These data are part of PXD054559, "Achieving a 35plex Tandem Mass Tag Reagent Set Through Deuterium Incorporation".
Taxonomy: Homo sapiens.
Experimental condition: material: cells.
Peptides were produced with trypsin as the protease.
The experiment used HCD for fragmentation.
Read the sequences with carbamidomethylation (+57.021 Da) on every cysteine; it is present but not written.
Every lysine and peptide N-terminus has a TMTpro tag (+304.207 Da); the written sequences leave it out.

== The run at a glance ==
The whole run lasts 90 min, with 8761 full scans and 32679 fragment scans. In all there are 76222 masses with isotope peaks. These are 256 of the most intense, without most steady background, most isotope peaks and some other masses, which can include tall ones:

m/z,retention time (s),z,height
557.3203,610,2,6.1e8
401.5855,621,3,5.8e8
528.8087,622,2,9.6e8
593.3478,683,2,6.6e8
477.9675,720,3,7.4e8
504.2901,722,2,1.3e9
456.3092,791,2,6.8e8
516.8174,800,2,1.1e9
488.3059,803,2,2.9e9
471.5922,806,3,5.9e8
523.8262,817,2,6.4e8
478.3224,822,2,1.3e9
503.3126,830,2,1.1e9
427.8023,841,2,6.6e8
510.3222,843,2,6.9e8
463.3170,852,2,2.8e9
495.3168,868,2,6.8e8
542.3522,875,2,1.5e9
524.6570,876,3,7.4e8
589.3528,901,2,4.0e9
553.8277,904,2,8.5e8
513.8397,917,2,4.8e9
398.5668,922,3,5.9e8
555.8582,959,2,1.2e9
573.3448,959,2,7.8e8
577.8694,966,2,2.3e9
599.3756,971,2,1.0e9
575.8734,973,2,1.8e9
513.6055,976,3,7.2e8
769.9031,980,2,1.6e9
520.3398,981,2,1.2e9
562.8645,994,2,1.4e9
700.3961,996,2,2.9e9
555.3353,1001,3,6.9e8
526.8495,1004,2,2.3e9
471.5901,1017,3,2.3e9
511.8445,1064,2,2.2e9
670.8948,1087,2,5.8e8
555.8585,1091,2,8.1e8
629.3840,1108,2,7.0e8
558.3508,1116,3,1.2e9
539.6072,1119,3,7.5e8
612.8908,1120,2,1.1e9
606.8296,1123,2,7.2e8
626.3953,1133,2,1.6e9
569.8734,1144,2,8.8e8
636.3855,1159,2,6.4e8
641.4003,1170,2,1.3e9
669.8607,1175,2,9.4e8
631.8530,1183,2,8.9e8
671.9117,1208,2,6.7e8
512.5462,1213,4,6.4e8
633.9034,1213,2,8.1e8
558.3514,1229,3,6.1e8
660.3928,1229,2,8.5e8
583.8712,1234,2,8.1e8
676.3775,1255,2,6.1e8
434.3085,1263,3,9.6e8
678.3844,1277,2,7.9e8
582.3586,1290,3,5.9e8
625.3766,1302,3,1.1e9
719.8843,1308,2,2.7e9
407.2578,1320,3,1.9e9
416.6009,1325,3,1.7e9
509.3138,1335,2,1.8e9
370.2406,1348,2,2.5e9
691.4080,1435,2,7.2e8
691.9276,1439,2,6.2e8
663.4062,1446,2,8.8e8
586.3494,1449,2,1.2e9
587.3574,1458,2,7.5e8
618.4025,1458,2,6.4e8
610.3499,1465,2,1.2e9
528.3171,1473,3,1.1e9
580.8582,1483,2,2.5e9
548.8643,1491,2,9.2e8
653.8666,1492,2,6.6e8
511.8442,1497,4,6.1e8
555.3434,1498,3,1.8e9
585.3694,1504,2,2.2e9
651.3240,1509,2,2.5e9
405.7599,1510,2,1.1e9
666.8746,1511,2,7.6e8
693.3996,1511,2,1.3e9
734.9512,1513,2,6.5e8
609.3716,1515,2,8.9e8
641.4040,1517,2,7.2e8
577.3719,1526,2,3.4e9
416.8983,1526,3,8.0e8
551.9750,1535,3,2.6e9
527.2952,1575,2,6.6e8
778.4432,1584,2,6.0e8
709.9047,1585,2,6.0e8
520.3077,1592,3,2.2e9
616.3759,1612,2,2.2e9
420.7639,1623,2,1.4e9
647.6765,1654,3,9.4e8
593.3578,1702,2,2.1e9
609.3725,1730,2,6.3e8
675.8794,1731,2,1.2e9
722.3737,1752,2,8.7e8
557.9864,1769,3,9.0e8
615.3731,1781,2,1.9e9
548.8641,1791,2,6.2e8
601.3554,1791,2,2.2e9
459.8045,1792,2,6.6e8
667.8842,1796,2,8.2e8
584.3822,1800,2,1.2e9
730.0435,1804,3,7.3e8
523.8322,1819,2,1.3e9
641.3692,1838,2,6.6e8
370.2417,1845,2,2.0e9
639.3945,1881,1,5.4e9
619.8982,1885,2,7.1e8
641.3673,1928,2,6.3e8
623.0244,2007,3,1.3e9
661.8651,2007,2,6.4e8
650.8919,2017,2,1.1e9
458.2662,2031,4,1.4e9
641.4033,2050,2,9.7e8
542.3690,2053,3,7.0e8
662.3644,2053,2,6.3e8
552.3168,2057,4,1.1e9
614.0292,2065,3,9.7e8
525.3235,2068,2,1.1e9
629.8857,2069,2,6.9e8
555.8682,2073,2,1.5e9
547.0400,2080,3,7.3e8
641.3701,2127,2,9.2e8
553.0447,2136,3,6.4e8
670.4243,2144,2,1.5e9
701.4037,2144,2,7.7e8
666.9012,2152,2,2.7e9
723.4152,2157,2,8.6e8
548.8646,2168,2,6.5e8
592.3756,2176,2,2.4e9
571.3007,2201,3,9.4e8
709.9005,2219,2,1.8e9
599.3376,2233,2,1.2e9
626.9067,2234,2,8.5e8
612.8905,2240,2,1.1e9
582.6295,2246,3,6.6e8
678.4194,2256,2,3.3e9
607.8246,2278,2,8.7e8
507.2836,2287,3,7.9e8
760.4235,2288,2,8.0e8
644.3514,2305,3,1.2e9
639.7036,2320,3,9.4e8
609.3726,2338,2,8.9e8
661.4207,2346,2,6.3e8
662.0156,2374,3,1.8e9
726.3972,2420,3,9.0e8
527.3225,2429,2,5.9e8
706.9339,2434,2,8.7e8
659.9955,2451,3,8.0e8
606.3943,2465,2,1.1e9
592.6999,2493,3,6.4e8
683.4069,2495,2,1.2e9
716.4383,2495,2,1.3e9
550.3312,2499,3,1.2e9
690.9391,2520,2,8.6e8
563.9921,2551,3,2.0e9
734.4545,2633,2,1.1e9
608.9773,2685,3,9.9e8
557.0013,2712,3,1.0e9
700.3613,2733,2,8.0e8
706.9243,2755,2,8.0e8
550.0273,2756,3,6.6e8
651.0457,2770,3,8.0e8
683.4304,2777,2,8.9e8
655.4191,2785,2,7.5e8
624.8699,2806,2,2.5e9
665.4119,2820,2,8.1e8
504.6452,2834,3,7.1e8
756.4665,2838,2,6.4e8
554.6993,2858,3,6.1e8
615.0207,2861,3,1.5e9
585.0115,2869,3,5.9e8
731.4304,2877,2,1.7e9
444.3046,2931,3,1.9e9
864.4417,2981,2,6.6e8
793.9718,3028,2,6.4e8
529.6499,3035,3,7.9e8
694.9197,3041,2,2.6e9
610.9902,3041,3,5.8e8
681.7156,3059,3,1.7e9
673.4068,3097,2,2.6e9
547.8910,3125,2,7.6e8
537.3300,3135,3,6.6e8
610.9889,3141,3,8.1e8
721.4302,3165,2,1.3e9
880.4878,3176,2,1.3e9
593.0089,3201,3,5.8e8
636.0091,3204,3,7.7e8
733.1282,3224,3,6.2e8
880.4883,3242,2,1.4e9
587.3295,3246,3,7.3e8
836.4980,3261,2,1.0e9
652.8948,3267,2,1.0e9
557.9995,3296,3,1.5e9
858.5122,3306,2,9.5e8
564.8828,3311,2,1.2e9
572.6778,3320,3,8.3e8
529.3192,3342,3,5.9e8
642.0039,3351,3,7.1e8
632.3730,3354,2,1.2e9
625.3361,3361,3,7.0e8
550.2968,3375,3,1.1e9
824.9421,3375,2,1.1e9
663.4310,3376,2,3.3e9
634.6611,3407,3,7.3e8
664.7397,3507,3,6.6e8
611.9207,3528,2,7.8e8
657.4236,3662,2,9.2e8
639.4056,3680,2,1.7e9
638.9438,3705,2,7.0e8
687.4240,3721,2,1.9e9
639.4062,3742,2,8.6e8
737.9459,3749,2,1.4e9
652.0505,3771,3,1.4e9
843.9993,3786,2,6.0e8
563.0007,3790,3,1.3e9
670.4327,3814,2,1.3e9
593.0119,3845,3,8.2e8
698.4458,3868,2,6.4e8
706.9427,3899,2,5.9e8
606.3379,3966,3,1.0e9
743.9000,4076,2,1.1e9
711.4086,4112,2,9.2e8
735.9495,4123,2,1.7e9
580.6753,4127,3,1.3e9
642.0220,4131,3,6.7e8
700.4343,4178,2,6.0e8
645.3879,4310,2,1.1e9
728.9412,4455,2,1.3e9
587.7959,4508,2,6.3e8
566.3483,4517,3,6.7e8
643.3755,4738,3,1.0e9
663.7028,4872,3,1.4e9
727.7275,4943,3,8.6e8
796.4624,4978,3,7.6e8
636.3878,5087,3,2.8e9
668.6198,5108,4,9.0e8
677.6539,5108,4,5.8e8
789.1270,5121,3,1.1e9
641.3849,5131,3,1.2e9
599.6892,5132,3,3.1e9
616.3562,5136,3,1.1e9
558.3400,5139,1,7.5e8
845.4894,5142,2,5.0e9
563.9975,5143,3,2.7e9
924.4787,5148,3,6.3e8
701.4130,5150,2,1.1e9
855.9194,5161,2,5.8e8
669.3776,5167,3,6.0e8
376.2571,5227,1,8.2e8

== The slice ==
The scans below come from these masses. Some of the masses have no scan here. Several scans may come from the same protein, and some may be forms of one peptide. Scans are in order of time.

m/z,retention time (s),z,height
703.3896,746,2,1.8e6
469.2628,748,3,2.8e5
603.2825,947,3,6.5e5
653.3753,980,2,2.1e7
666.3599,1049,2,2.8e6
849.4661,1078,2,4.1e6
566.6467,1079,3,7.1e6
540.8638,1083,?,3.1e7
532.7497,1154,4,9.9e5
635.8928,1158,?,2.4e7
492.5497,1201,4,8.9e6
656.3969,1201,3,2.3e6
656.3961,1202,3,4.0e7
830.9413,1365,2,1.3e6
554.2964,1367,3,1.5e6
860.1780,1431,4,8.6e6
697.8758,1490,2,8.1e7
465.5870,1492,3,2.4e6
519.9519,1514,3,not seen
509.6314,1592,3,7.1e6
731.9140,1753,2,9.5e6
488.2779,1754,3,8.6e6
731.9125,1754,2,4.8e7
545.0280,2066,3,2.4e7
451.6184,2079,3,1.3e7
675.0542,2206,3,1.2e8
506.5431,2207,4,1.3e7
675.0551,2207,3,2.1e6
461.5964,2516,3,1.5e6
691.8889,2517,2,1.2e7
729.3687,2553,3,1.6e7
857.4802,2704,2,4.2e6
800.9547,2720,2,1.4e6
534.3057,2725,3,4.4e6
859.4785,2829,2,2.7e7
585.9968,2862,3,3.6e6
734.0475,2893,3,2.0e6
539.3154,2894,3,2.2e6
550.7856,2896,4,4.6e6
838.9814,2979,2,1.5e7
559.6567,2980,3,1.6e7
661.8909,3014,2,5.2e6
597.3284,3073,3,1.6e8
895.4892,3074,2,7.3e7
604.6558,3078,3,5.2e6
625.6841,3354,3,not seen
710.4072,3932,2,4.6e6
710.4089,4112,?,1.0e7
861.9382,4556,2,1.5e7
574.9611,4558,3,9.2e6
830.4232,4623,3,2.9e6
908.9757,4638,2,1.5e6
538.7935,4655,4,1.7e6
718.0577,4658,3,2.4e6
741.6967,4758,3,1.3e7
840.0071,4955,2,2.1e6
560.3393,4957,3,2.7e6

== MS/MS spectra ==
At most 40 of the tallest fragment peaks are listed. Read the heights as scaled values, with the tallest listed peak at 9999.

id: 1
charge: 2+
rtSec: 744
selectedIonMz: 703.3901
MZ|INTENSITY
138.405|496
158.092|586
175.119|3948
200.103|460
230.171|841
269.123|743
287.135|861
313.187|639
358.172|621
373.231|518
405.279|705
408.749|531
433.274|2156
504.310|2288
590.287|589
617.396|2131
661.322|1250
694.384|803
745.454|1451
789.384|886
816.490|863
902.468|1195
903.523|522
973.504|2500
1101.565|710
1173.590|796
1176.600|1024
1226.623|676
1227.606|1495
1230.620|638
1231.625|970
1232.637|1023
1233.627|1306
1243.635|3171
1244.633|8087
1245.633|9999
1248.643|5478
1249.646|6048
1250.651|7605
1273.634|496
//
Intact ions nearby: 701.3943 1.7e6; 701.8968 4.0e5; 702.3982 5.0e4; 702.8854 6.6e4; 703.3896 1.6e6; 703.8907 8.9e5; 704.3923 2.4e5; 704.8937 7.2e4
Interpreted peaks: y1-NH3 (158.092), y1 (175.119), y2-NH3 (287.135), int(ALQ) (313.187), y3-NH3 (358.172), a1 (405.279), b1 (433.274), b2 (504.310), y5 (590.287), b3 (617.396), y6 (661.322), precursor-H2O^2 (694.384), b4 (745.454), y7 (789.384), b5 (816.490), y8 (902.468), b6 (903.523), y9 (973.504)
Rank 1: QALQASQAER (near certain)

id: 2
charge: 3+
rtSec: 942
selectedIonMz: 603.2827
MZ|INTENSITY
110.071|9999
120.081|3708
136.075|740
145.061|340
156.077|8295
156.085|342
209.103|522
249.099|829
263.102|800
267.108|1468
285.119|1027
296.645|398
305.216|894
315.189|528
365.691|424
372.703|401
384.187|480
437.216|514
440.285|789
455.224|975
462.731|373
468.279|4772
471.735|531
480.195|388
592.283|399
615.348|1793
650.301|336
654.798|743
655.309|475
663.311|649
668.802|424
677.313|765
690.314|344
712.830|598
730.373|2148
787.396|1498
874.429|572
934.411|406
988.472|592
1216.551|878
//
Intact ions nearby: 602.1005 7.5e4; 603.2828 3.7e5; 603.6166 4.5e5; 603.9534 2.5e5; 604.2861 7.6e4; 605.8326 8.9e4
Interpreted peaks: immonium H (110.071), immonium F (120.081), immonium Y (136.075), int(GS) (145.061), y1 (156.077), int(HA) (209.103), int(FD) (263.102), y2-H2O (267.108), y2 (285.119), y5^2 (296.645), tag ion (305.216), y3 (384.187), y4-H2O (437.216), a1 (440.285), y4 (455.224), b1 (468.279), y5 (592.283), b2 (615.348), b10-NH3^2 (668.802), b10^2 (677.313), b11^2 (712.830), b3 (730.373), b4 (787.396), b5 (874.429), y9 (934.411), b7 (988.472), b9 (1216.551)
Rank 1: YFDGSGGNNHAVEH (near certain)

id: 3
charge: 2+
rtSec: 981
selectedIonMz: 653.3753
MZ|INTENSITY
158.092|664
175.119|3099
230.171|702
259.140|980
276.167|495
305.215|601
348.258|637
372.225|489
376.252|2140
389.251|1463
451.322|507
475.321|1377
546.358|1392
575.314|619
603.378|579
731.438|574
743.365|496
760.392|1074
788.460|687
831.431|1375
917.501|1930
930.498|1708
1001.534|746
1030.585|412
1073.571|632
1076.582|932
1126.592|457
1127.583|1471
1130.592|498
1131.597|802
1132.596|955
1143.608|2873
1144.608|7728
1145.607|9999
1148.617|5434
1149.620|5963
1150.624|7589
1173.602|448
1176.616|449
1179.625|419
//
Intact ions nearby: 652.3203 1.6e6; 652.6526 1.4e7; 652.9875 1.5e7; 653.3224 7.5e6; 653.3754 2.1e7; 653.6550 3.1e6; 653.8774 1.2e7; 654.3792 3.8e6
Interpreted peaks: y1-NH3 (158.092), y1 (175.119), y2-NH3 (259.140), y2 (276.167), tag ion (305.215), a1 (348.258), y3-NH3 (372.225), b1 (376.252), y3 (389.251), b2 (475.321), b3 (546.358), y5 (575.314), b4 (603.378), b5 (731.438), y7-NH3 (743.365), y7 (760.392), b6 (788.460), y8 (831.431), b7 (917.501), y9 (930.498), b8 (1030.585)
Rank 1: AVAGQGELTR (near certain)

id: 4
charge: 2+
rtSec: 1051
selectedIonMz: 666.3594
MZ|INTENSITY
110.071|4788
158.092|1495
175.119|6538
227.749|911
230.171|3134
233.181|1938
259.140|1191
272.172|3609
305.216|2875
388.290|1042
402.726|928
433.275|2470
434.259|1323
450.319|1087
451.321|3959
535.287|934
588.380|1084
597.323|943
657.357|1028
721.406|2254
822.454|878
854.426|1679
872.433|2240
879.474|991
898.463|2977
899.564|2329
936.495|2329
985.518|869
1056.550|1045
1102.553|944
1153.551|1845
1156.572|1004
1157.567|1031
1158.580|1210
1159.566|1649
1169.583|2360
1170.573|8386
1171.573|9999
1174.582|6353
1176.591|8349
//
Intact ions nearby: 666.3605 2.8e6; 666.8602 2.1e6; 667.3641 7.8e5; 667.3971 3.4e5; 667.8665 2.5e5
Interpreted peaks: y1-NH3 (158.092), y1 (175.119), y2-NH3 (259.140), tag ion (305.216), b1 (434.259), b2 (597.323), precursor-H2O^2 (657.357), b5-H2O (854.426), b5 (872.433), y8 (898.463), b6 (985.518), b7 (1056.550)
Rank 1: EYSTSIATR (near certain)

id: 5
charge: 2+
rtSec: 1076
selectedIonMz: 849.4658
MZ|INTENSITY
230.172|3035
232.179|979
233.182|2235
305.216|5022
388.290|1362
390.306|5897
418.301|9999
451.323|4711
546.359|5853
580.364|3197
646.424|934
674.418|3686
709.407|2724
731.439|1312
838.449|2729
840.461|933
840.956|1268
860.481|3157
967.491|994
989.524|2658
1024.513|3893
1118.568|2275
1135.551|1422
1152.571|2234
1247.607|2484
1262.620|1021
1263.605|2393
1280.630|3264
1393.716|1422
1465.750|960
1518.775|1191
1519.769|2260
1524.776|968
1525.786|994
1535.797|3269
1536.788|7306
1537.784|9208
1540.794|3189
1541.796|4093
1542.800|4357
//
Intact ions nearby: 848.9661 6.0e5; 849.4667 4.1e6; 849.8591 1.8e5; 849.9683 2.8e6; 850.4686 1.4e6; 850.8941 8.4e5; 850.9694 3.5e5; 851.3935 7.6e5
Interpreted peaks: tag ion (305.216), a1 (390.306), b1 (418.301), y1 (451.323), b2 (546.359), y2 (580.364), a3 (646.424), b3 (674.418), y3 (709.407), b4 (731.439), y4 (838.449), precursor-H2O^2 (840.461), precursor-NH3^2 (840.956), b5 (860.481), y5 (967.491), b6 (989.524), y6 (1024.513), b7 (1118.568), y7-NH3 (1135.551), y7 (1152.571), b8 (1247.607), y8-H2O (1262.620), y8-NH3 (1263.605), y8 (1280.630)
Rank 1: IQQGEEEEK (near certain)

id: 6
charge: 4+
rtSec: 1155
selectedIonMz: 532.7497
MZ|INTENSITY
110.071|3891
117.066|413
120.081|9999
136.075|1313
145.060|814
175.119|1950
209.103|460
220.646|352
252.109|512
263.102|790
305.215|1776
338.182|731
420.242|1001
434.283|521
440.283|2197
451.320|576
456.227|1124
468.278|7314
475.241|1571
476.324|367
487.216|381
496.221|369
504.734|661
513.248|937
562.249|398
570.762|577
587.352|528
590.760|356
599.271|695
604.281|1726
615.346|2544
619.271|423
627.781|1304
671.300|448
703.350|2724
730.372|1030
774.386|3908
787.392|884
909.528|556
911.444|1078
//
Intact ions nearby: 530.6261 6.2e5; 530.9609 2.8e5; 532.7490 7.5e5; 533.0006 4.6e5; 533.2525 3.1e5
Relative to scan 2, the neutral mass is about 320.14 Da heavier. Recurring here: scan 2's b1, b2, b3 and b4.
Interpreted peaks: immonium H (110.071), int(GS-CO) (117.066), immonium F (120.081), immonium Y (136.075), int(GS) (145.060), y1 (175.119), int(HA) (209.103), int(NH) (252.109), int(FD) (263.102), tag ion (305.215), y2 (338.182), a1 (440.283), y7^2 (456.227), b1 (468.278), y3 (475.241), y8-NH3^2 (504.734), y8^2 (513.248), y9-NH3^2 (562.249), y9^2 (570.762), a2 (587.352), y10-NH3^2 (590.760), y10^2 (599.271), y4 (604.281), b2 (615.346), y11-NH3^2 (619.271), y11^2 (627.781), y12^2 (671.300), y5 (703.350), b3 (730.372), y6 (774.386), b4 (787.392), y7 (911.444)
Rank 1: YFDGSGGN(+0.98)NHAVEHYR (very likely); YFDGSGGNN(+0.98)HAVEHYR (long shot)

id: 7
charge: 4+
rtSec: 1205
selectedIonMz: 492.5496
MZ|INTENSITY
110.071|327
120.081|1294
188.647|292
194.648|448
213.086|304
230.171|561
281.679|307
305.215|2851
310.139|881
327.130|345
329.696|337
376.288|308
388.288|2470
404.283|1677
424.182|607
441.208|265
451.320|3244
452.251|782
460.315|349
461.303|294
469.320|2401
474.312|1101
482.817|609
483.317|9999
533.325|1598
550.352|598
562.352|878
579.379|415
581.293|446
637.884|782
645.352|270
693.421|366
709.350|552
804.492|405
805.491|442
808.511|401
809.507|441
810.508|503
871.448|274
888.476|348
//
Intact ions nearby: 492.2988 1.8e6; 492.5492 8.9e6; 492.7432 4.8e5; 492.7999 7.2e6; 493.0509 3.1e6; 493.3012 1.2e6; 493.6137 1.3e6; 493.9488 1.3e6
Interpreted peaks: int(PD) (213.086), y2-NH3^2 (281.679), tag ion (305.215), int(PPD) (310.139), int(PDN) (327.130), a1 (376.288), b1 (404.283), int(PPDN) (424.182), y1 (451.320), b3-H2O^2 (474.312), b3^2 (483.317), b2 (533.325), y2-NH3 (562.352), y2 (579.379), b6^2 (637.884), y3 (693.421), y5-NH3 (888.476)
Rank 1: VEKPPDNQK (near certain)

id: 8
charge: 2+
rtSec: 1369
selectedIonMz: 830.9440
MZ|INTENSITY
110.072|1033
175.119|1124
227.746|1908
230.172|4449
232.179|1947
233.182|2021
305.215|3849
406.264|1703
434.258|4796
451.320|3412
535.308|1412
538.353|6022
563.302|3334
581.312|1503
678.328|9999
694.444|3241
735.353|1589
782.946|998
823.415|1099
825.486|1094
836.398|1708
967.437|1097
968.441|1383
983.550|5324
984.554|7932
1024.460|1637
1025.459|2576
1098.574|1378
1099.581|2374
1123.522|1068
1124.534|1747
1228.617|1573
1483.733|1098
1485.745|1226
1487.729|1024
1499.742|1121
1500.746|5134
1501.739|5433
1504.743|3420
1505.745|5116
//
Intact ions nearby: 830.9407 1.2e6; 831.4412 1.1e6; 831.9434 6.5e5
Interpreted peaks: tag ion (305.215), a1 (406.264), b1 (434.258), y1 (451.320), a2 (535.308), y2 (538.353), b2 (563.302), b3 (678.328), y4 (694.444), b4 (735.353), y5 (825.486), b5 (836.398), b6 (967.437), y7 (983.550), b7 (1024.460), y8 (1098.574), b8 (1123.522)
Rank 1: EEN(+0.98)GTMGVSK (near certain)

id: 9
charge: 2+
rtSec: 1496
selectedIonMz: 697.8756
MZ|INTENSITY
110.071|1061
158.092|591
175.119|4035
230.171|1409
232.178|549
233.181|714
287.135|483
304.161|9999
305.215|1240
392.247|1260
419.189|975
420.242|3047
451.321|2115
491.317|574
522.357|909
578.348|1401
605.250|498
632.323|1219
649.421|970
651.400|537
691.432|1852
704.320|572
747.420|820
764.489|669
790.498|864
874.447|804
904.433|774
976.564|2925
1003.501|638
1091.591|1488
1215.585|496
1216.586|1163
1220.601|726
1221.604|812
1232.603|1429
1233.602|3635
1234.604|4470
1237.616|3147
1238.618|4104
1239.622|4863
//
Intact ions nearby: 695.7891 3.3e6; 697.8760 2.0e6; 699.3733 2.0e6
Interpreted peaks: y1-NH3 (158.092), y1 (175.119), y2-NH3 (287.135), y2 (304.161), tag ion (305.215), b1 (392.247), y3 (419.189), b2 (491.317), b3 (578.348), y5 (605.250), b4 (691.432), y6 (704.320), b5 (790.498), y8 (904.433), b7 (976.564), y9 (1003.501), b8 (1091.591)
Rank 1: SVSLVGEDER (near certain)

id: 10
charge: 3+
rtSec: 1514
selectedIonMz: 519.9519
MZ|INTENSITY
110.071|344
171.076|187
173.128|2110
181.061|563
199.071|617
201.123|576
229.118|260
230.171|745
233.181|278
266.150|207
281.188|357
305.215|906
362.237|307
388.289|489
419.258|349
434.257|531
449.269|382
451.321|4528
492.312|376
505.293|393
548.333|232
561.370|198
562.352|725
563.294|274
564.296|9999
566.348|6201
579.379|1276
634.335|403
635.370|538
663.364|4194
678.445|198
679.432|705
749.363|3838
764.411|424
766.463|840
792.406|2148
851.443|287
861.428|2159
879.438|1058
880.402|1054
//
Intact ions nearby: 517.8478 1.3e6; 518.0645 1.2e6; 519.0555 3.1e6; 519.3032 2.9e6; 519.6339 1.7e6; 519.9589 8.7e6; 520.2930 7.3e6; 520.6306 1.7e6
Interpreted peaks: tag ion (305.215), b1 (434.257), y1 (451.321), b2 (505.293), y2-H2O (561.370), y2-NH3 (562.352), y2 (579.379), b3 (634.335), y3 (678.445), b4 (749.363), b5 (880.402)
Rank 1: EAEDMVQK (near certain)
Likely interfering peptide: GSDVESLDK/3 at m/z 519.96, with b2 (449.269), b3 (564.296), y2 (566.348), b4 (663.364), y3 (679.432), y4 (766.463), b5 (792.406), b6 (879.438)

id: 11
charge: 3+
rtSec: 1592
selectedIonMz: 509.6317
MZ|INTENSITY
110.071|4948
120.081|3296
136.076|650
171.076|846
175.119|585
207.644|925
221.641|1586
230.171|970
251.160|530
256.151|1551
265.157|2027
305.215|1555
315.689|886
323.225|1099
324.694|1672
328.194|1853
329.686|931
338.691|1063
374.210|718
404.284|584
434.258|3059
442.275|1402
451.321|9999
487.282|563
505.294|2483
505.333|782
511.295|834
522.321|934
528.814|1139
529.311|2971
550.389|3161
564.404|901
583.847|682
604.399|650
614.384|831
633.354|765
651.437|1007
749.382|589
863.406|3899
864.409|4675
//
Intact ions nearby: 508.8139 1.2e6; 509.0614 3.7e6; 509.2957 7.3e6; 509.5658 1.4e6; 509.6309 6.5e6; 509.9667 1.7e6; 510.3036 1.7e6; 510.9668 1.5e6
Interpreted peaks: immonium H (110.071), immonium F (120.081), b1^2 (221.641), b2-H2O^2 (256.151), b2^2 (265.157), tag ion (305.215), b3-H2O^2 (329.686), b3^2 (338.691), b4^2 (374.210), b1 (442.275), y1 (451.321), b2-H2O (511.295), b2 (529.311), y2 (564.404), y3 (651.437)
Rank 1: HSFAESLK (near certain)

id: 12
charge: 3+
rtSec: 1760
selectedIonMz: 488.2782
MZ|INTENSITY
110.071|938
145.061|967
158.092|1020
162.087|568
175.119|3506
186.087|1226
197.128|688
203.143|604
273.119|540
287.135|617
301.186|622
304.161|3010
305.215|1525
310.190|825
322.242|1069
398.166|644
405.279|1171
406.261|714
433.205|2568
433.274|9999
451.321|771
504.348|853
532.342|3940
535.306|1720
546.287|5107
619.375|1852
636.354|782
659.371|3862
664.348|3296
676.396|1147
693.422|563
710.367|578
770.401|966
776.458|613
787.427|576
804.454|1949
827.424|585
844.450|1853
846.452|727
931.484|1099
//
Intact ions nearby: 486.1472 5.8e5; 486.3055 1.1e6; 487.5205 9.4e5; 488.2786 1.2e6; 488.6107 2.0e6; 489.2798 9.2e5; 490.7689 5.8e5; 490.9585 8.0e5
Interpreted peaks: int(SG) (145.061), y1-NH3 (158.092), y1 (175.119), int(GQ) (186.087), int(SGQ) (273.119), y2-NH3 (287.135), y2 (304.161), tag ion (305.215), a1 (405.279), y3 (433.205), b1 (433.274), a2 (504.348), b2 (532.342), y4 (546.287), b3 (619.375), y5 (659.371), b4 (676.396), y6-NH3 (770.401), a5 (776.458), y6 (787.427), b5 (804.454), y7-NH3 (827.424), y7 (844.450), y8 (931.484)
Rank 1: QVSGQLLEER (near certain)

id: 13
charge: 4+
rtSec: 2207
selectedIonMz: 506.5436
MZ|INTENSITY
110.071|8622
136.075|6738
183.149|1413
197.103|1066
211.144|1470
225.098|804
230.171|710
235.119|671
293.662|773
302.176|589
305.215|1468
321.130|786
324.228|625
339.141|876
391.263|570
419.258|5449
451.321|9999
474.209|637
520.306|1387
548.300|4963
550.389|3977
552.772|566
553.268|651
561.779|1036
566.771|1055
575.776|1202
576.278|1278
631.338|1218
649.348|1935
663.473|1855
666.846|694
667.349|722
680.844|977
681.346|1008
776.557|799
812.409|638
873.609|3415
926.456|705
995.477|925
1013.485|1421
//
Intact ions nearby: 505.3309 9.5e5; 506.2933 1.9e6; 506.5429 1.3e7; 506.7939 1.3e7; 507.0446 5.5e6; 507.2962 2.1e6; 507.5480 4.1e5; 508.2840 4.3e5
Interpreted peaks: immonium H (110.071), immonium Y (136.075), int(PL-CO) (183.149), int(SH-CO) (197.103), int(PL) (211.144), int(SH) (225.098), int(HP) (235.119), tag ion (305.215), int(NSH-H2O) (321.130), int(PLL) (324.228), int(NSH) (339.141), a1 (391.263), b1 (419.258), y1 (451.321), a2 (520.306), b2 (548.300), y2 (550.389), b7-H2O^2 (566.771), b7^2 (575.776), b7^2 M+1 (576.278), b3-H2O (631.338), b3 (649.348), y3 (663.473), b9^2 (680.844), b9^2 M+1 (681.346), y4 (776.557), b4 (812.409), y5 (873.609), b5 (926.456), b6-H2O (995.477), b6 (1013.485)
Rank 1: NETYNSHPLLVK (near certain)

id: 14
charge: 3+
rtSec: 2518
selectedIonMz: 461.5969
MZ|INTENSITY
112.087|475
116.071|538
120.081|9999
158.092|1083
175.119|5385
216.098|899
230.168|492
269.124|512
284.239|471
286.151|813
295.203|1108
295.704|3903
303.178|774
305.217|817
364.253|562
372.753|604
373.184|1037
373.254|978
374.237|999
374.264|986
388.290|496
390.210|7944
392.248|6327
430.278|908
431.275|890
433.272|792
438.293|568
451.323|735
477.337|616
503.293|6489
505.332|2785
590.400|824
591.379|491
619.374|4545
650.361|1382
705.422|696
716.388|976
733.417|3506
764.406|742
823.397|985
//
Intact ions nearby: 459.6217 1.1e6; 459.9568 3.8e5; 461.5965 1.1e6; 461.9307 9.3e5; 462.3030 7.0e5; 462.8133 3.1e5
Interpreted peaks: immonium R-NH3 (112.087), immonium F (120.081), y1-NH3 (158.092), y1 (175.119), int(SQ) (216.098), y2-NH3 (286.151), y2 (303.178), tag ion (305.217), a1 (364.253), y3-NH3 (373.184), y3 (390.210), b1 (392.248), a2 (477.337), y4 (503.293), b2 (505.332), a3 (591.379), b3 (619.374), y5 (650.361), a4 (705.422), b4-NH3 (716.388), b4 (733.417), y6 (764.406)
Rank 1: SLNNFISQR (near certain)

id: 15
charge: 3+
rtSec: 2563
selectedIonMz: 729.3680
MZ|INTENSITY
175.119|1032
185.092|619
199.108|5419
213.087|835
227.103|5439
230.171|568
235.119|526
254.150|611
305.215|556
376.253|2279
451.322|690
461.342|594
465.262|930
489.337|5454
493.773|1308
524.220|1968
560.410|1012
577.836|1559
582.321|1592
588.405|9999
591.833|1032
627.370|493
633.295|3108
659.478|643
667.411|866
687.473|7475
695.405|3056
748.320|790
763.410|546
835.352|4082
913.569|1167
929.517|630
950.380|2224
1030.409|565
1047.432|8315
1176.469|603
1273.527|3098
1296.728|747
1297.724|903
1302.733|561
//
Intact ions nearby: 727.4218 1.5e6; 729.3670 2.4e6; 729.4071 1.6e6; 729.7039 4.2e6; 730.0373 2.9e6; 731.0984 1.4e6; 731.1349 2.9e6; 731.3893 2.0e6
Interpreted peaks: y1 (175.119), int(PD-CO) (185.092), int(PE-CO) (199.108), int(PD) (213.087), int(PE) (227.103), tag ion (305.215), b1 (376.253), a2 (461.342), b2 (489.337), y9^2 (524.220), a3 (560.410), b3 (588.405), y5 (633.295), a4 (659.478), b4 (687.473), y6 (748.320), y7 (835.352), b6 (913.569), y8 (950.380), y9-NH3 (1030.409), y9 (1047.432), y10 (1176.469), y11 (1273.527)
Rank 1: ALVVPEPEPDSDSNQER (near certain)

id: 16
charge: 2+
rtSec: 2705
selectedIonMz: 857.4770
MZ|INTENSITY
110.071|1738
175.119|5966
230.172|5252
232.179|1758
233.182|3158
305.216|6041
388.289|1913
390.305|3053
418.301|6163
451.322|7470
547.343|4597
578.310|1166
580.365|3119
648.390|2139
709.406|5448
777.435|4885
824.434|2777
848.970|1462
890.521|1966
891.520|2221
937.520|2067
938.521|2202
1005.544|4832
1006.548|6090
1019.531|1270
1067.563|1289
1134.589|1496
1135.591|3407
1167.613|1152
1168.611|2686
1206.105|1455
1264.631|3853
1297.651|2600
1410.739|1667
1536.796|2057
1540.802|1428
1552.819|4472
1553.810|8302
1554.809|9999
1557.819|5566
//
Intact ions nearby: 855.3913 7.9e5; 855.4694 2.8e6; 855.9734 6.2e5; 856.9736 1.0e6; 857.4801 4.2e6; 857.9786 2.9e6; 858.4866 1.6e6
Interpreted peaks: tag ion (305.216), a1 (390.305), b1 (418.301), y1 (451.322), b2 (547.343), y2 (580.365), b3 (648.390), y3 (709.406), b4 (777.435), y4 (824.434), precursor-NH3^2 (848.970), b5 (890.521), b5 M+1 (891.520), y5 (937.520), y5 M+1 (938.521), b6 (1005.544), b6 M+1 (1006.548), b7 (1134.589), y7 (1167.613)
Rank 1: LETELDEEK (near certain)

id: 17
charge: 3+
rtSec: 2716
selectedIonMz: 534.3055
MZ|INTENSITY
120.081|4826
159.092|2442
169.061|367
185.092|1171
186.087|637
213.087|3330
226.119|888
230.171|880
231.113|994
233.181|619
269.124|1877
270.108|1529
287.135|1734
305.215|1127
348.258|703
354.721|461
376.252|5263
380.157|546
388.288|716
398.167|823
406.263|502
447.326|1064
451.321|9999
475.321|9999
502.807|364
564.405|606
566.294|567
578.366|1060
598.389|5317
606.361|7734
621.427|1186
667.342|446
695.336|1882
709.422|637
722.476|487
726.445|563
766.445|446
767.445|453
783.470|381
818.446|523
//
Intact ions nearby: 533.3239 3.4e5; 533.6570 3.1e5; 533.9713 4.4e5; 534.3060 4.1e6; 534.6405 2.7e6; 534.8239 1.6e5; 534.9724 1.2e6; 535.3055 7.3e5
Interpreted peaks: immonium F (120.081), int(PD-CO) (185.092), int(GQ) (186.087), int(PD) (213.087), int(PDG) (270.108), tag ion (305.215), a1 (348.258), b1 (376.252), int(PDGQ) (398.167), a2 (447.326), y1 (451.321), b2 (475.321), a3 (578.366), y2 (598.389), b3 (606.361), y3-NH3 (709.422), y3 (726.445), y4-NH3 (766.445), y4 (783.470), b5 (818.446)
Rank 1: AVMPDGQFK (near certain)

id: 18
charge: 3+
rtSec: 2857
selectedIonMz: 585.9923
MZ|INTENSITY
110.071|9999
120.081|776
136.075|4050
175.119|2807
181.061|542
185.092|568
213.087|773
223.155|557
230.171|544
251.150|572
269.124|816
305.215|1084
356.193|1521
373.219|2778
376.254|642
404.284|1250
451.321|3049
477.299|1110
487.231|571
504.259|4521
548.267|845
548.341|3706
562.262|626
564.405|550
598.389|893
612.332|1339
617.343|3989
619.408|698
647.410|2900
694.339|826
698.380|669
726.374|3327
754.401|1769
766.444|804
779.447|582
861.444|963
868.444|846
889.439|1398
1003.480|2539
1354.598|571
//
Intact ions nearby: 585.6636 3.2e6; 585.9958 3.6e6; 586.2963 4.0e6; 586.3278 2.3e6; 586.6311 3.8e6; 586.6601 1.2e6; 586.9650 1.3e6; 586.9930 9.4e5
Against scan 17, this peptide measures about 155.06 Da heavier. Shared peaks include scan 17's b1, y1 and y2.
Interpreted peaks: immonium F (120.081), tag ion (305.215), b1 (376.254), y1 (451.321), b2 (477.299), b3 (548.341), y2 (598.389), a4 (619.408), b4 (647.410), y4 (766.444)
Rank 1: ATAVMPDGQ(-17.03)FK (likely)

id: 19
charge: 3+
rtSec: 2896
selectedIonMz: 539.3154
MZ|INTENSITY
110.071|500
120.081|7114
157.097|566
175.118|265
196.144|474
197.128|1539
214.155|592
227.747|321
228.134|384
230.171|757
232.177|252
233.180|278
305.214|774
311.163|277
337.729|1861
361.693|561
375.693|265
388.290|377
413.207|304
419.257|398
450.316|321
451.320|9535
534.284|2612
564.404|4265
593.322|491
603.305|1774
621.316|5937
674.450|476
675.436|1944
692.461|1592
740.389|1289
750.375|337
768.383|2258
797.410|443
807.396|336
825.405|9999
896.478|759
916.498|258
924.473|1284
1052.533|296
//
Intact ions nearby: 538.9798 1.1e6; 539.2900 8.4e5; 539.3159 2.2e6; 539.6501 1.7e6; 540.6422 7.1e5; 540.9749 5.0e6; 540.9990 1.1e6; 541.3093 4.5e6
Interpreted peaks: immonium F (120.081), int(GV) (157.097), int(VQ) (228.134), tag ion (305.214), b2 (419.257), y1 (451.320), b3 (534.284), y2 (564.404), a4 (593.322), b4-H2O (603.305), b4 (621.316), y3-H2O (674.450), y3-NH3 (675.436), y3 (692.461), a5 (740.389), b5-H2O (750.375), b5 (768.383), a6 (797.410), b6-H2O (807.396), b6 (825.405), a7 (896.478), b7 (924.473), b8 (1052.533)
Rank 1: GGDSFGVQIK (near certain)

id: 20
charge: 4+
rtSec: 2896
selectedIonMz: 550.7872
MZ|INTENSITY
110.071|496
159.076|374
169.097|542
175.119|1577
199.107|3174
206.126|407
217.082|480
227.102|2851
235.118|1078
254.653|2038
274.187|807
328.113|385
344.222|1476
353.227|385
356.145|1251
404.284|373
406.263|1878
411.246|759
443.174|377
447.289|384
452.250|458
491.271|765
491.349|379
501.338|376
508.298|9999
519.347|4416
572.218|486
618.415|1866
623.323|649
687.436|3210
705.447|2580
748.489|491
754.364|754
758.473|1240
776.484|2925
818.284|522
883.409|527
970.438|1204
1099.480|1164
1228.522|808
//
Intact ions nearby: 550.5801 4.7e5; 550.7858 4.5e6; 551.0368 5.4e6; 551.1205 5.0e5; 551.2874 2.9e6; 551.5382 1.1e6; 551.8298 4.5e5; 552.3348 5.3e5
Interpreted peaks: immonium H (110.071), int(SA) (159.076), y1 (175.119), int(PE-CO) (199.107), y3^2 (206.126), int(ES) (217.082), int(PE) (227.102), int(PH) (235.118), y4^2 (254.653), y2 (274.187), int(PEE) (356.145), b1 (406.263), y3 (411.246), int(PEES) (443.174), y4-NH3 (491.271), a2 (491.349), b2-H2O (501.338), y4 (508.298), b2 (519.347), int(PEESE) (572.218), b3 (618.415), y5 (623.323), b4-H2O (687.436), b4 (705.447), a5 (748.489), y6 (754.364), b5-H2O (758.473), b5 (776.484), y7 (883.409), y8 (970.438), y9 (1099.480), y10 (1228.522)
Rank 1: TLVSAVPEESEMDPHVR (near certain)

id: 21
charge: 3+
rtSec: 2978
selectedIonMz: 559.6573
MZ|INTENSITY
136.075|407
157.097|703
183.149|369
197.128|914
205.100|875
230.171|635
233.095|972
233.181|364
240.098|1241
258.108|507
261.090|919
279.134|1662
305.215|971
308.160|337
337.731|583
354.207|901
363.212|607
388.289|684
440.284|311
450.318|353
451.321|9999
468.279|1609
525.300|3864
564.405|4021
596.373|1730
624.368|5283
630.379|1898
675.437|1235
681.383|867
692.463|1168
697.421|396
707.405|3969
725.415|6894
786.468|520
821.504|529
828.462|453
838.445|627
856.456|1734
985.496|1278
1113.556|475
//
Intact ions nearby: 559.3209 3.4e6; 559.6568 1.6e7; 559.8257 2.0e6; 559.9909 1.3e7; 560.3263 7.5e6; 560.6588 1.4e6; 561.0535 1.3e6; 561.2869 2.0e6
Interpreted peaks: immonium Y (136.075), int(GV) (157.097), int(TM-CO) (205.100), int(TM) (233.095), int(EQ-H2O) (240.098), int(EQ) (258.108), int(ME) (261.090), tag ion (305.215), a1 (440.284), y1 (451.321), b1 (468.279), b2 (525.300), y2 (564.405), a3 (596.373), b3 (624.368), y3-NH3 (675.437), y3 (692.463), a4 (697.421), b4-H2O (707.405), b4 (725.415), y4 (821.504), a5 (828.462), b5-H2O (838.445), b5 (856.456), b6 (985.496), b7 (1113.556)
Rank 1: YGVTMEQIK (near certain)

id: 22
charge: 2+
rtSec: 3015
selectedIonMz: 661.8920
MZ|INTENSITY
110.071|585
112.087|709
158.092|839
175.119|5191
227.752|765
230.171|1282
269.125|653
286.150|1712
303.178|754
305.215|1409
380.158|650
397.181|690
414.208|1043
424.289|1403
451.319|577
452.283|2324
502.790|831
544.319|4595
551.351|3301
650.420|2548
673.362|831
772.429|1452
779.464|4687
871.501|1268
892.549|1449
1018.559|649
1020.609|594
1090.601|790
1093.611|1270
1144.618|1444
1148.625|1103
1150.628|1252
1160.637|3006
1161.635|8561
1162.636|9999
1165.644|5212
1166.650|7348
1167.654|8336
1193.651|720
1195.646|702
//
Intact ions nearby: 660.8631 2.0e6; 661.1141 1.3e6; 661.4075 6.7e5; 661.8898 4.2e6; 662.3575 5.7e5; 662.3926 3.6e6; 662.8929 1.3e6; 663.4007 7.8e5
Interpreted peaks: immonium R-NH3 (112.087), y1-NH3 (158.092), y1 (175.119), y2-NH3 (286.150), y2 (303.178), tag ion (305.215), y3-NH3 (414.208), a1 (424.289), b1 (452.283), y4 (544.319), b2 (551.351), b3 (650.420), y5 (673.362), y6 (772.429), b4 (779.464), y7 (871.501), b5 (892.549), b6 (1020.609)
Rank 1: FVVELQQR (near certain)

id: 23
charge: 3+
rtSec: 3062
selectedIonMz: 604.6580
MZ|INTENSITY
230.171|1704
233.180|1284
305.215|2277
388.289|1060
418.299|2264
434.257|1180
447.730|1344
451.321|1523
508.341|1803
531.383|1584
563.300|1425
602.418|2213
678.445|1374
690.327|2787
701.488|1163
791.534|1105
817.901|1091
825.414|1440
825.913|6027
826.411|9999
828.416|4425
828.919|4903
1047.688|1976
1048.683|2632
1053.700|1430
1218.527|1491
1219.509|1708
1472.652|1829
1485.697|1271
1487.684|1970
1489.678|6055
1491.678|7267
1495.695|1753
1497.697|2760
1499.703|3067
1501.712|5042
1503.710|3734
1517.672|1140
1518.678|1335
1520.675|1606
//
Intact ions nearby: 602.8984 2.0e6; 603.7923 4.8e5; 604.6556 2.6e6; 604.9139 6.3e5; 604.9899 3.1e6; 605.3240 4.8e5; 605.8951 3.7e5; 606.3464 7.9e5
Interpreted peaks: tag ion (305.215), b1 (434.257), y4^2 (447.730), y1 (451.321), b2 (563.300)
Rank 1: EELLEYEEK plus a sodium ion in place of a proton (+21.982 Da), site not determined (long shot); ELEEYRREVER (long shot)

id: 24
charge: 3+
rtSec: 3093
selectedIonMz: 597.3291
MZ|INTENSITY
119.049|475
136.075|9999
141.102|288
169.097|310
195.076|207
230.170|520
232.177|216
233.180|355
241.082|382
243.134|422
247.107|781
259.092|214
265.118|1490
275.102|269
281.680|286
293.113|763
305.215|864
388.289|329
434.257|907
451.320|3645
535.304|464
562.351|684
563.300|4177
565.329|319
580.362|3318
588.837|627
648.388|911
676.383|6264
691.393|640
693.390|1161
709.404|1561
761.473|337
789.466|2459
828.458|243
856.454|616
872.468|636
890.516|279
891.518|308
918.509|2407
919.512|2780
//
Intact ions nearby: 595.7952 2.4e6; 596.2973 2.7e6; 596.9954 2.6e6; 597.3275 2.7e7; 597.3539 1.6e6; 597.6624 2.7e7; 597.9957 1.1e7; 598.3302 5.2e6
Interpreted peaks: immonium Y (136.075), int(EE-H2O) (241.082), int(EL) (243.134), int(EE) (259.092), int(EY-CO) (265.118), int(EY-H2O) (275.102), y2-H2O^2 (281.680), int(EY) (293.113), tag ion (305.215), b1 (434.257), y1 (451.320), a2 (535.304), y2-H2O (562.351), b2 (563.300), y2 (580.362), a3 (648.388), b3 (676.383), y3-H2O (691.393), y3 (709.404), a4 (761.473), b4 (789.466), y4 (872.468), a5 (890.516), a5 M+1 (891.518), b5 (918.509), b5 M+1 (919.512)
Rank 1: EELLEYEEK (near certain)

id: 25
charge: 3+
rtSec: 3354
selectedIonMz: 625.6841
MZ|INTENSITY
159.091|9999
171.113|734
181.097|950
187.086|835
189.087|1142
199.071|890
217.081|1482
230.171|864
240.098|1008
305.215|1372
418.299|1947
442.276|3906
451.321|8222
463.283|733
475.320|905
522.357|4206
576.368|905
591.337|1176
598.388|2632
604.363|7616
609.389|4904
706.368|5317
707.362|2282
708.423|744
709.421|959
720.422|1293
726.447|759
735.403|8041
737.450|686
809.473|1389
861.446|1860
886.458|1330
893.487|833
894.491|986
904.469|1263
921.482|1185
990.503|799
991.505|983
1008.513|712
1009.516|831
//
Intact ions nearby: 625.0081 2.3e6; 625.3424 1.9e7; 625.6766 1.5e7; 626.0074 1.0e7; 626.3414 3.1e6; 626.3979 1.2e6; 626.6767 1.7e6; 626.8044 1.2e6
Interpreted peaks: tag ion (305.215), y1 (451.321), b2 (463.283), b3 (591.337), y2 (598.388), b4 (706.368), y3-NH3 (709.421), y3 (726.447), b6-H2O (886.458), b6 (904.469)
Rank 1: SAQDPTMLQFK with an M+1 precursor (near certain)

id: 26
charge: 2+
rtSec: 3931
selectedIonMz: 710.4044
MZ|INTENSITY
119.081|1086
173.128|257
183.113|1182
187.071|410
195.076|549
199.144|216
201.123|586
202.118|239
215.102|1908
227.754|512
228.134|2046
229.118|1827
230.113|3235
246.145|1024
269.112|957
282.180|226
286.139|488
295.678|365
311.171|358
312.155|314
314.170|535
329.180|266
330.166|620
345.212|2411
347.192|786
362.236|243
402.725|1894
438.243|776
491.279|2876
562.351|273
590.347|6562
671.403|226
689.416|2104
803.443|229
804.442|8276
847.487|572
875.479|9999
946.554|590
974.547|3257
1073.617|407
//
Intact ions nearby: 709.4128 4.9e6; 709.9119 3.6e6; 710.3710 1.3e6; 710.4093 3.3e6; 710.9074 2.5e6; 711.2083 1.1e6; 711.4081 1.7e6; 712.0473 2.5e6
Interpreted peaks: int(VT-CO) (173.128), int(VT-H2O) (183.113), int(DA) (187.071), int(VV) (199.144), int(VT) (201.123), int(TQ-CO) (202.118), int(VD) (215.102), y2-H2O (228.134), y2-NH3 (229.118), int(TQ) (230.113), y2 (246.145), int(VDA) (286.139), int(VVD) (314.170), y3-H2O (329.180), y3-NH3 (330.166), y3 (347.192), b1 (362.236), b2 (491.279), a3 (562.351), b3 (590.347), b4-H2O (671.403), b4 (689.416), b5 (804.442), a6 (847.487), b6 (875.479), a7 (946.554), b7 (974.547), b8 (1073.617)
Rank 1: GEVVDAVVTQV (near certain)

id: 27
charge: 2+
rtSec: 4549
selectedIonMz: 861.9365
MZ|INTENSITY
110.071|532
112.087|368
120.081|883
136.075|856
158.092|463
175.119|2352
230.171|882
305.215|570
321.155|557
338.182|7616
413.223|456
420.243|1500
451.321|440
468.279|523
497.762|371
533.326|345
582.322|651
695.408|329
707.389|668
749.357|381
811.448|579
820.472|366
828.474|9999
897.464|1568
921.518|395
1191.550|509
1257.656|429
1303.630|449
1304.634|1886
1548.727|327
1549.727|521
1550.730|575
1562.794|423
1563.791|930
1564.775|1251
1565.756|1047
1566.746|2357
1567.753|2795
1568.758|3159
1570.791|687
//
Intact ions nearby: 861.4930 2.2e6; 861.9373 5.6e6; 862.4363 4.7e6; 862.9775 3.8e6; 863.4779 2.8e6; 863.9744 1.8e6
Interpreted peaks: immonium R-NH3 (112.087), immonium F (120.081), immonium Y (136.075), y1-NH3 (158.092), y1 (175.119), tag ion (305.215), y2-NH3 (321.155), y2 (338.182), b1 (420.243), b2 (533.326), b4 (707.389), b5 (820.472), b6 (921.518), y11 (1303.630)
Rank 1: DISSITMFADYR (near certain)

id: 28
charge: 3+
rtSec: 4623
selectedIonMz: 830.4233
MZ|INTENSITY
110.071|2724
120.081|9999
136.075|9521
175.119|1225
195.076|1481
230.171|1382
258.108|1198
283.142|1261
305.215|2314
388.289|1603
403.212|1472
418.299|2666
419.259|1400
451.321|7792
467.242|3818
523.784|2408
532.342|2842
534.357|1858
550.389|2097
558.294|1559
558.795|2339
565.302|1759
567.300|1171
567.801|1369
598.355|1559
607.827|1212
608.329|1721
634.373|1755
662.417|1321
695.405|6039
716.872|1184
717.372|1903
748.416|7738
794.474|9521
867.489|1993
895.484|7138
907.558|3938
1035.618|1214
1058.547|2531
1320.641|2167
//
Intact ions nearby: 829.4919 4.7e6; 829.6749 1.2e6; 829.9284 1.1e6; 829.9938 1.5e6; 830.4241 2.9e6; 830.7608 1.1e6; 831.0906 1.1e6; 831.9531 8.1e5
Interpreted peaks: immonium F (120.081), immonium Y (136.075), int(EQ) (258.108), tag ion (305.215), b1 (418.299), y1 (451.321), y2-CH4SO (534.357), y2 (598.355), b3 (634.373), y3-CH4SO (662.417), b4 (748.416), a5 (867.489), b5 (895.484), b6 (1058.547), b8 (1320.641)
Rank 1: ISENFYFDLNSEQM(+15.99)K (near certain)

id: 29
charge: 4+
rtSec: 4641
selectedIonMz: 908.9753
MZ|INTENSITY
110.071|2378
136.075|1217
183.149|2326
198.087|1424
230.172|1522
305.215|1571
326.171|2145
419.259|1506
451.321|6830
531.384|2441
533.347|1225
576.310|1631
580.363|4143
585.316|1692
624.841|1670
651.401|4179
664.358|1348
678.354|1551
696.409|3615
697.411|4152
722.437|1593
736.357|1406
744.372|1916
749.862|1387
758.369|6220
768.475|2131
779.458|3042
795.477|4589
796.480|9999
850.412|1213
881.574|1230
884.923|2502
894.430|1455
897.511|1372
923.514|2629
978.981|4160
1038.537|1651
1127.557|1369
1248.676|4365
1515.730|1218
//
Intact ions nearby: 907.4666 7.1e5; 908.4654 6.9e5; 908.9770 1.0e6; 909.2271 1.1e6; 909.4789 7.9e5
Interpreted peaks: immonium H (110.071), tag ion (305.215), int(PLD) (326.171), y1 (451.321), y9^2 (576.310), y2 (580.363), b8^2 (585.316), y10^2 (624.841), y3 (651.401), b9^2 (678.354), y4 (722.437), b10-NH3^2 (749.862), b10^2 (758.369), b4 (768.475), y5 (779.458), b12^2 (850.412), b13-H2O^2 (884.923), b5 (897.511), y7 (923.514), b15^2 (978.981), y8 (1038.537), b18-NH3^2 (1127.557), y10 (1248.676), b10 (1515.730)
Rank 1: VNLHEGNTWCPSSLGVQSLPLDGSGAAEK with an M+1 precursor (near certain)

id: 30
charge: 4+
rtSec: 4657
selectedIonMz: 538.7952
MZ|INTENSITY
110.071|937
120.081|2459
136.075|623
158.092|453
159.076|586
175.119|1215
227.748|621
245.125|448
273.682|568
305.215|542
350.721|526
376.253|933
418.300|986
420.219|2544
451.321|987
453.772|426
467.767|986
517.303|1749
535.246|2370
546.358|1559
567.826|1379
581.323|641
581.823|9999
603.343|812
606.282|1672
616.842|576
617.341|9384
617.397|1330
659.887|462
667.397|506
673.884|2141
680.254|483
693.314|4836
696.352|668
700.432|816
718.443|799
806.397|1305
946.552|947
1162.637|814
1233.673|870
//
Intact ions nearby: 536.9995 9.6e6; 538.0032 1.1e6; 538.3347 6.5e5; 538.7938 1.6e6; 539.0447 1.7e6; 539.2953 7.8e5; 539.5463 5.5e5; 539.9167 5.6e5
Interpreted peaks: y1-NH3 (158.092), int(SA) (159.076), y1 (175.119), y2-NH3 (245.125), tag ion (305.215), y4 (420.219), b6^2 (467.767), b7^2 (517.303), y5 (535.246), b8^2 (581.823), y6 (606.282), b9^2 (617.341), b10^2 (673.884), y7 (693.314), y8 (806.397), b8 (1162.637), b9 (1233.673)
Rank 1: DRVTSAVEALLSADSASR (near certain)

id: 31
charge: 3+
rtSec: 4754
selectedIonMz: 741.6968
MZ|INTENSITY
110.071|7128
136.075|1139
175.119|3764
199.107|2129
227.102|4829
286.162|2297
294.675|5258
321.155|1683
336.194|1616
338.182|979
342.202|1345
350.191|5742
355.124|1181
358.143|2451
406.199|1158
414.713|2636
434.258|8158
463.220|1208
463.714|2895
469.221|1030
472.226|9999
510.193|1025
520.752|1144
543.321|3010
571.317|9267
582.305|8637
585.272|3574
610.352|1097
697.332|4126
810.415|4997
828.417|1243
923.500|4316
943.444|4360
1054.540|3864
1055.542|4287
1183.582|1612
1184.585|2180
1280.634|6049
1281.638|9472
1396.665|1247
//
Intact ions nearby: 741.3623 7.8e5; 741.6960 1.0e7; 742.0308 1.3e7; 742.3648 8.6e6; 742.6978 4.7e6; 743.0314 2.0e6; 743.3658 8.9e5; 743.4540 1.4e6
Interpreted peaks: immonium H (110.071), immonium Y (136.075), y1 (175.119), int(PE-CO) (199.107), int(PE) (227.102), b2^2 (286.162), y2-NH3 (321.155), y2 (338.182), int(LID) (342.202), b3^2 (350.191), int(PEM) (358.143), b4-NH3^2 (406.199), b4^2 (414.713), b1 (434.258), b5-H2O^2 (463.220), b5-NH3^2 (463.714), y3 (469.221), b5^2 (472.226), int(HQED) (510.193), b6^2 (520.752), a2 (543.321), b2 (571.317), y4 (582.305), b7^2 (585.272), y5 (697.332), y6 (810.415), b4 (828.417), y7 (923.500), b5 (943.444), y8 (1054.540), y8 M+1 (1055.542), y9 (1183.582), y9 M+1 (1184.585), y10 (1280.634), y10 M+1 (1281.638)
Rank 1: EHQEDPEMLIDLMYR (near certain)

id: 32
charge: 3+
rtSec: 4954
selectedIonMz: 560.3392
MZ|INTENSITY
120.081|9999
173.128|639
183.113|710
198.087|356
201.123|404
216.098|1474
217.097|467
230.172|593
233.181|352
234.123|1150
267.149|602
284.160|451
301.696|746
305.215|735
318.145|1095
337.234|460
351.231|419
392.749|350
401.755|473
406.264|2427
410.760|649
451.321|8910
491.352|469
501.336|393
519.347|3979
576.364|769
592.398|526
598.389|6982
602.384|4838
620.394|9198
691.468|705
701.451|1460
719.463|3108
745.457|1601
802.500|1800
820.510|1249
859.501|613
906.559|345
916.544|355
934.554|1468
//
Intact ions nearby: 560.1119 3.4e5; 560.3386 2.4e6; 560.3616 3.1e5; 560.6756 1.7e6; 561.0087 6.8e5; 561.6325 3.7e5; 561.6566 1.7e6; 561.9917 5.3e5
Interpreted peaks: immonium F (120.081), int(TV-CO) (173.128), int(TV-H2O) (183.113), int(TN-H2O) (198.087), int(TV) (201.123), int(TN) (216.098), tag ion (305.215), b1 (406.264), y1 (451.321), a2 (491.352), b2-H2O (501.336), b2 (519.347), a3 (592.398), y2 (598.389), b3-H2O (602.384), b3 (620.394), a4 (691.468), b4-H2O (701.451), b4 (719.463), y3 (745.457), b5-H2O (802.500), b5 (820.510), y4 (859.501), a6 (906.559), b6-H2O (916.544), b6 (934.554)
Rank 1: TLTVTNFFK (near certain)

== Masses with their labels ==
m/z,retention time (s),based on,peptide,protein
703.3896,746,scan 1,QALQASQAER,CGN
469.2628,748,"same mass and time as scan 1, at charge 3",QALQASQAER,CGN
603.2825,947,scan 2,YFDGSGGNNHAVEH,USP5
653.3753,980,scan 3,AVAGQGELTR,CGN
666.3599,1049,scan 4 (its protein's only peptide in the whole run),EYSTSIATR,RAD17 (rests on one peptide)
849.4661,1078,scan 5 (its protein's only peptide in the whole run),IQQGEEEEK,HEATR6 (rests on one peptide)
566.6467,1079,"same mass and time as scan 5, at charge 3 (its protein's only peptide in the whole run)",IQQGEEEEK,HEATR6 (rests on one peptide)
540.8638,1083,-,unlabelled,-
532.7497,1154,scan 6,YFDGSGGN(+0.98)NHAVEHYR (site uncertain),USP5
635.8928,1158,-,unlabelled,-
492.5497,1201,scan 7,VEKPPDNQK,THOC2
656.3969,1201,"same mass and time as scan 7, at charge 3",VEKPPDNQK,THOC2
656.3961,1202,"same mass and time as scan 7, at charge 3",VEKPPDNQK,THOC2
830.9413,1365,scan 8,EEN(+0.98)GTMGVSK,THOC2
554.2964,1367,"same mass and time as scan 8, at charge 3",EEN(+0.98)GTMGVSK,THOC2
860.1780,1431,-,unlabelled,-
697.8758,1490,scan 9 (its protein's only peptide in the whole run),SVSLVGEDER,DDX27 (rests on one peptide)
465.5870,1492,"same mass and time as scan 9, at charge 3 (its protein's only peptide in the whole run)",SVSLVGEDER,DDX27 (rests on one peptide)
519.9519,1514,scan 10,EAEDMVQK,MAD1L1
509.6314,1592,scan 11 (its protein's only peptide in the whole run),HSFAESLK,FAM110B (rests on one peptide)
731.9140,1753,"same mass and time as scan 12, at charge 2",QVSGQLLEER,MAD1L1
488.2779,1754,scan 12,QVSGQLLEER,MAD1L1
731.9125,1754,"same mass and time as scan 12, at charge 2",QVSGQLLEER,MAD1L1
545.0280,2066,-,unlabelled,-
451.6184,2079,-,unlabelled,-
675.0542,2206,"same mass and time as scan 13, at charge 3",NETYNSHPLLVK,THOC2
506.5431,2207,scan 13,NETYNSHPLLVK,THOC2
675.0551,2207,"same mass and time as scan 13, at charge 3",NETYNSHPLLVK,THOC2
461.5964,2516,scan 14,SLNNFISQR,MAD1L1
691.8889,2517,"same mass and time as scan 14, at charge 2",SLNNFISQR,MAD1L1
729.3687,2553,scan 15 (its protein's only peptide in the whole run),ALVVPEPEPDSDSNQER,RNF20 (rests on one peptide)
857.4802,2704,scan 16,LETELDEEK,CGN
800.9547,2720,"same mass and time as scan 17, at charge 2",AVMPDGQFK,PRDX1
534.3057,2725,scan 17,AVMPDGQFK,PRDX1
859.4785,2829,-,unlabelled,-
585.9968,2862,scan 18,ATAVMPDGQ(-17.03)FK (uncertain),"PRDX1, if the peptide is right"
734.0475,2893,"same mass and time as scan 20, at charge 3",TLVSAVPEESEMDPHVR,DOCK7
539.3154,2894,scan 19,GGDSFGVQIK,CGN
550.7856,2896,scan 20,TLVSAVPEESEMDPHVR,DOCK7
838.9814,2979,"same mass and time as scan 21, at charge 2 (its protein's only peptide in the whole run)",YGVTMEQIK,LYSMD1 (or a close relative) (rests on one peptide)
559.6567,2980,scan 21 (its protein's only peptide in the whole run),YGVTMEQIK,LYSMD1 (or a close relative) (rests on one peptide)
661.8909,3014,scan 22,FVVELQQR,MAD1L1
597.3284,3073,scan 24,EELLEYEEK,USP5
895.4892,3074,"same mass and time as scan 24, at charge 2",EELLEYEEK,USP5
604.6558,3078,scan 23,"EELLEYEEK, carrying a sodium ion in place of a proton (+21.982 Da) at an undetermined site (only a guess)","USP5, if the peptide is right"
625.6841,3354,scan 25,SAQDPTMLQFK with an M+1 precursor,CGN
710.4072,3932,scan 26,GEVVDAVVTQV,POLR2G
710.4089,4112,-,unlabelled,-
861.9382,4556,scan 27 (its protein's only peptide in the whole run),DISSITMFADYR,QNG1 (rests on one peptide)
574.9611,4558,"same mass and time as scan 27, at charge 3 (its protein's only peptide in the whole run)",DISSITMFADYR,QNG1 (rests on one peptide)
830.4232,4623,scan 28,ISENFYFDLNSEQM(+15.99)K,DOCK7
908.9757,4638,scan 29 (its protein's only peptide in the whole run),VNLHEGNTWCPSSLGVQSLPLDGSGAAEK with an M+1 precursor,HEATR6 (rests on one peptide)
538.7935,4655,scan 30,DRVTSAVEALLSADSASR,USP5
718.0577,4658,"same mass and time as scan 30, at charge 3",DRVTSAVEALLSADSASR,USP5
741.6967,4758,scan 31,EHQEDPEMLIDLMYR,DOCK7 (or a close relative)
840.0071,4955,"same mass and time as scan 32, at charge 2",TLTVTNFFK,DOCK7 (or a close relative)
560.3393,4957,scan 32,TLTVTNFFK,DOCK7 (or a close relative)

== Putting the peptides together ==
- Scans 1, 3, 16, 19 and 25: 5 peptides of Cingulin (CGN, Q9P2M7). These scans cover residues 74-83, 283-293, 357-366, 920-929 and 974-982 of its 1203 residues.
- Scans 2, 6, 24 and 30: 4 peptides of Ubiquitin carboxyl-terminal hydrolase 5 (USP5, P45974). These scans cover residues 145-162, 223-238 and 500-508 of its 858 residues. Scan 23 may belong here too.
- Scans 5 and 29: 2 peptides of HEAT repeat-containing protein 6 (HEATR6, Q6AI08). These scans cover residues 326-334 and 351-379 of its 1181 residues.
- Scans 7, 8 and 13: 3 peptides of THO complex subunit 2 (THOC2, Q8NI27). These scans cover residues 337-345, 529-540 and 1502-1511 of its 1593 residues.
- Scans 10, 12, 14 and 22: 4 peptides of Mitotic spindle assembly checkpoint protein MAD1 (MAD1L1, Q9Y6D9). These scans cover residues 16-24, 337-344, 375-384 and 437-444 of its 718 residues.
- Scans 20, 28, 31 and 32: 4 peptides of Dedicator of cytokinesis protein 7 (DOCK7, Q96N67). These scans cover residues 98-114, 296-310, 466-474 and 1661-1675 of its 2140 residues. 2 of the peptides could also come from a close relative.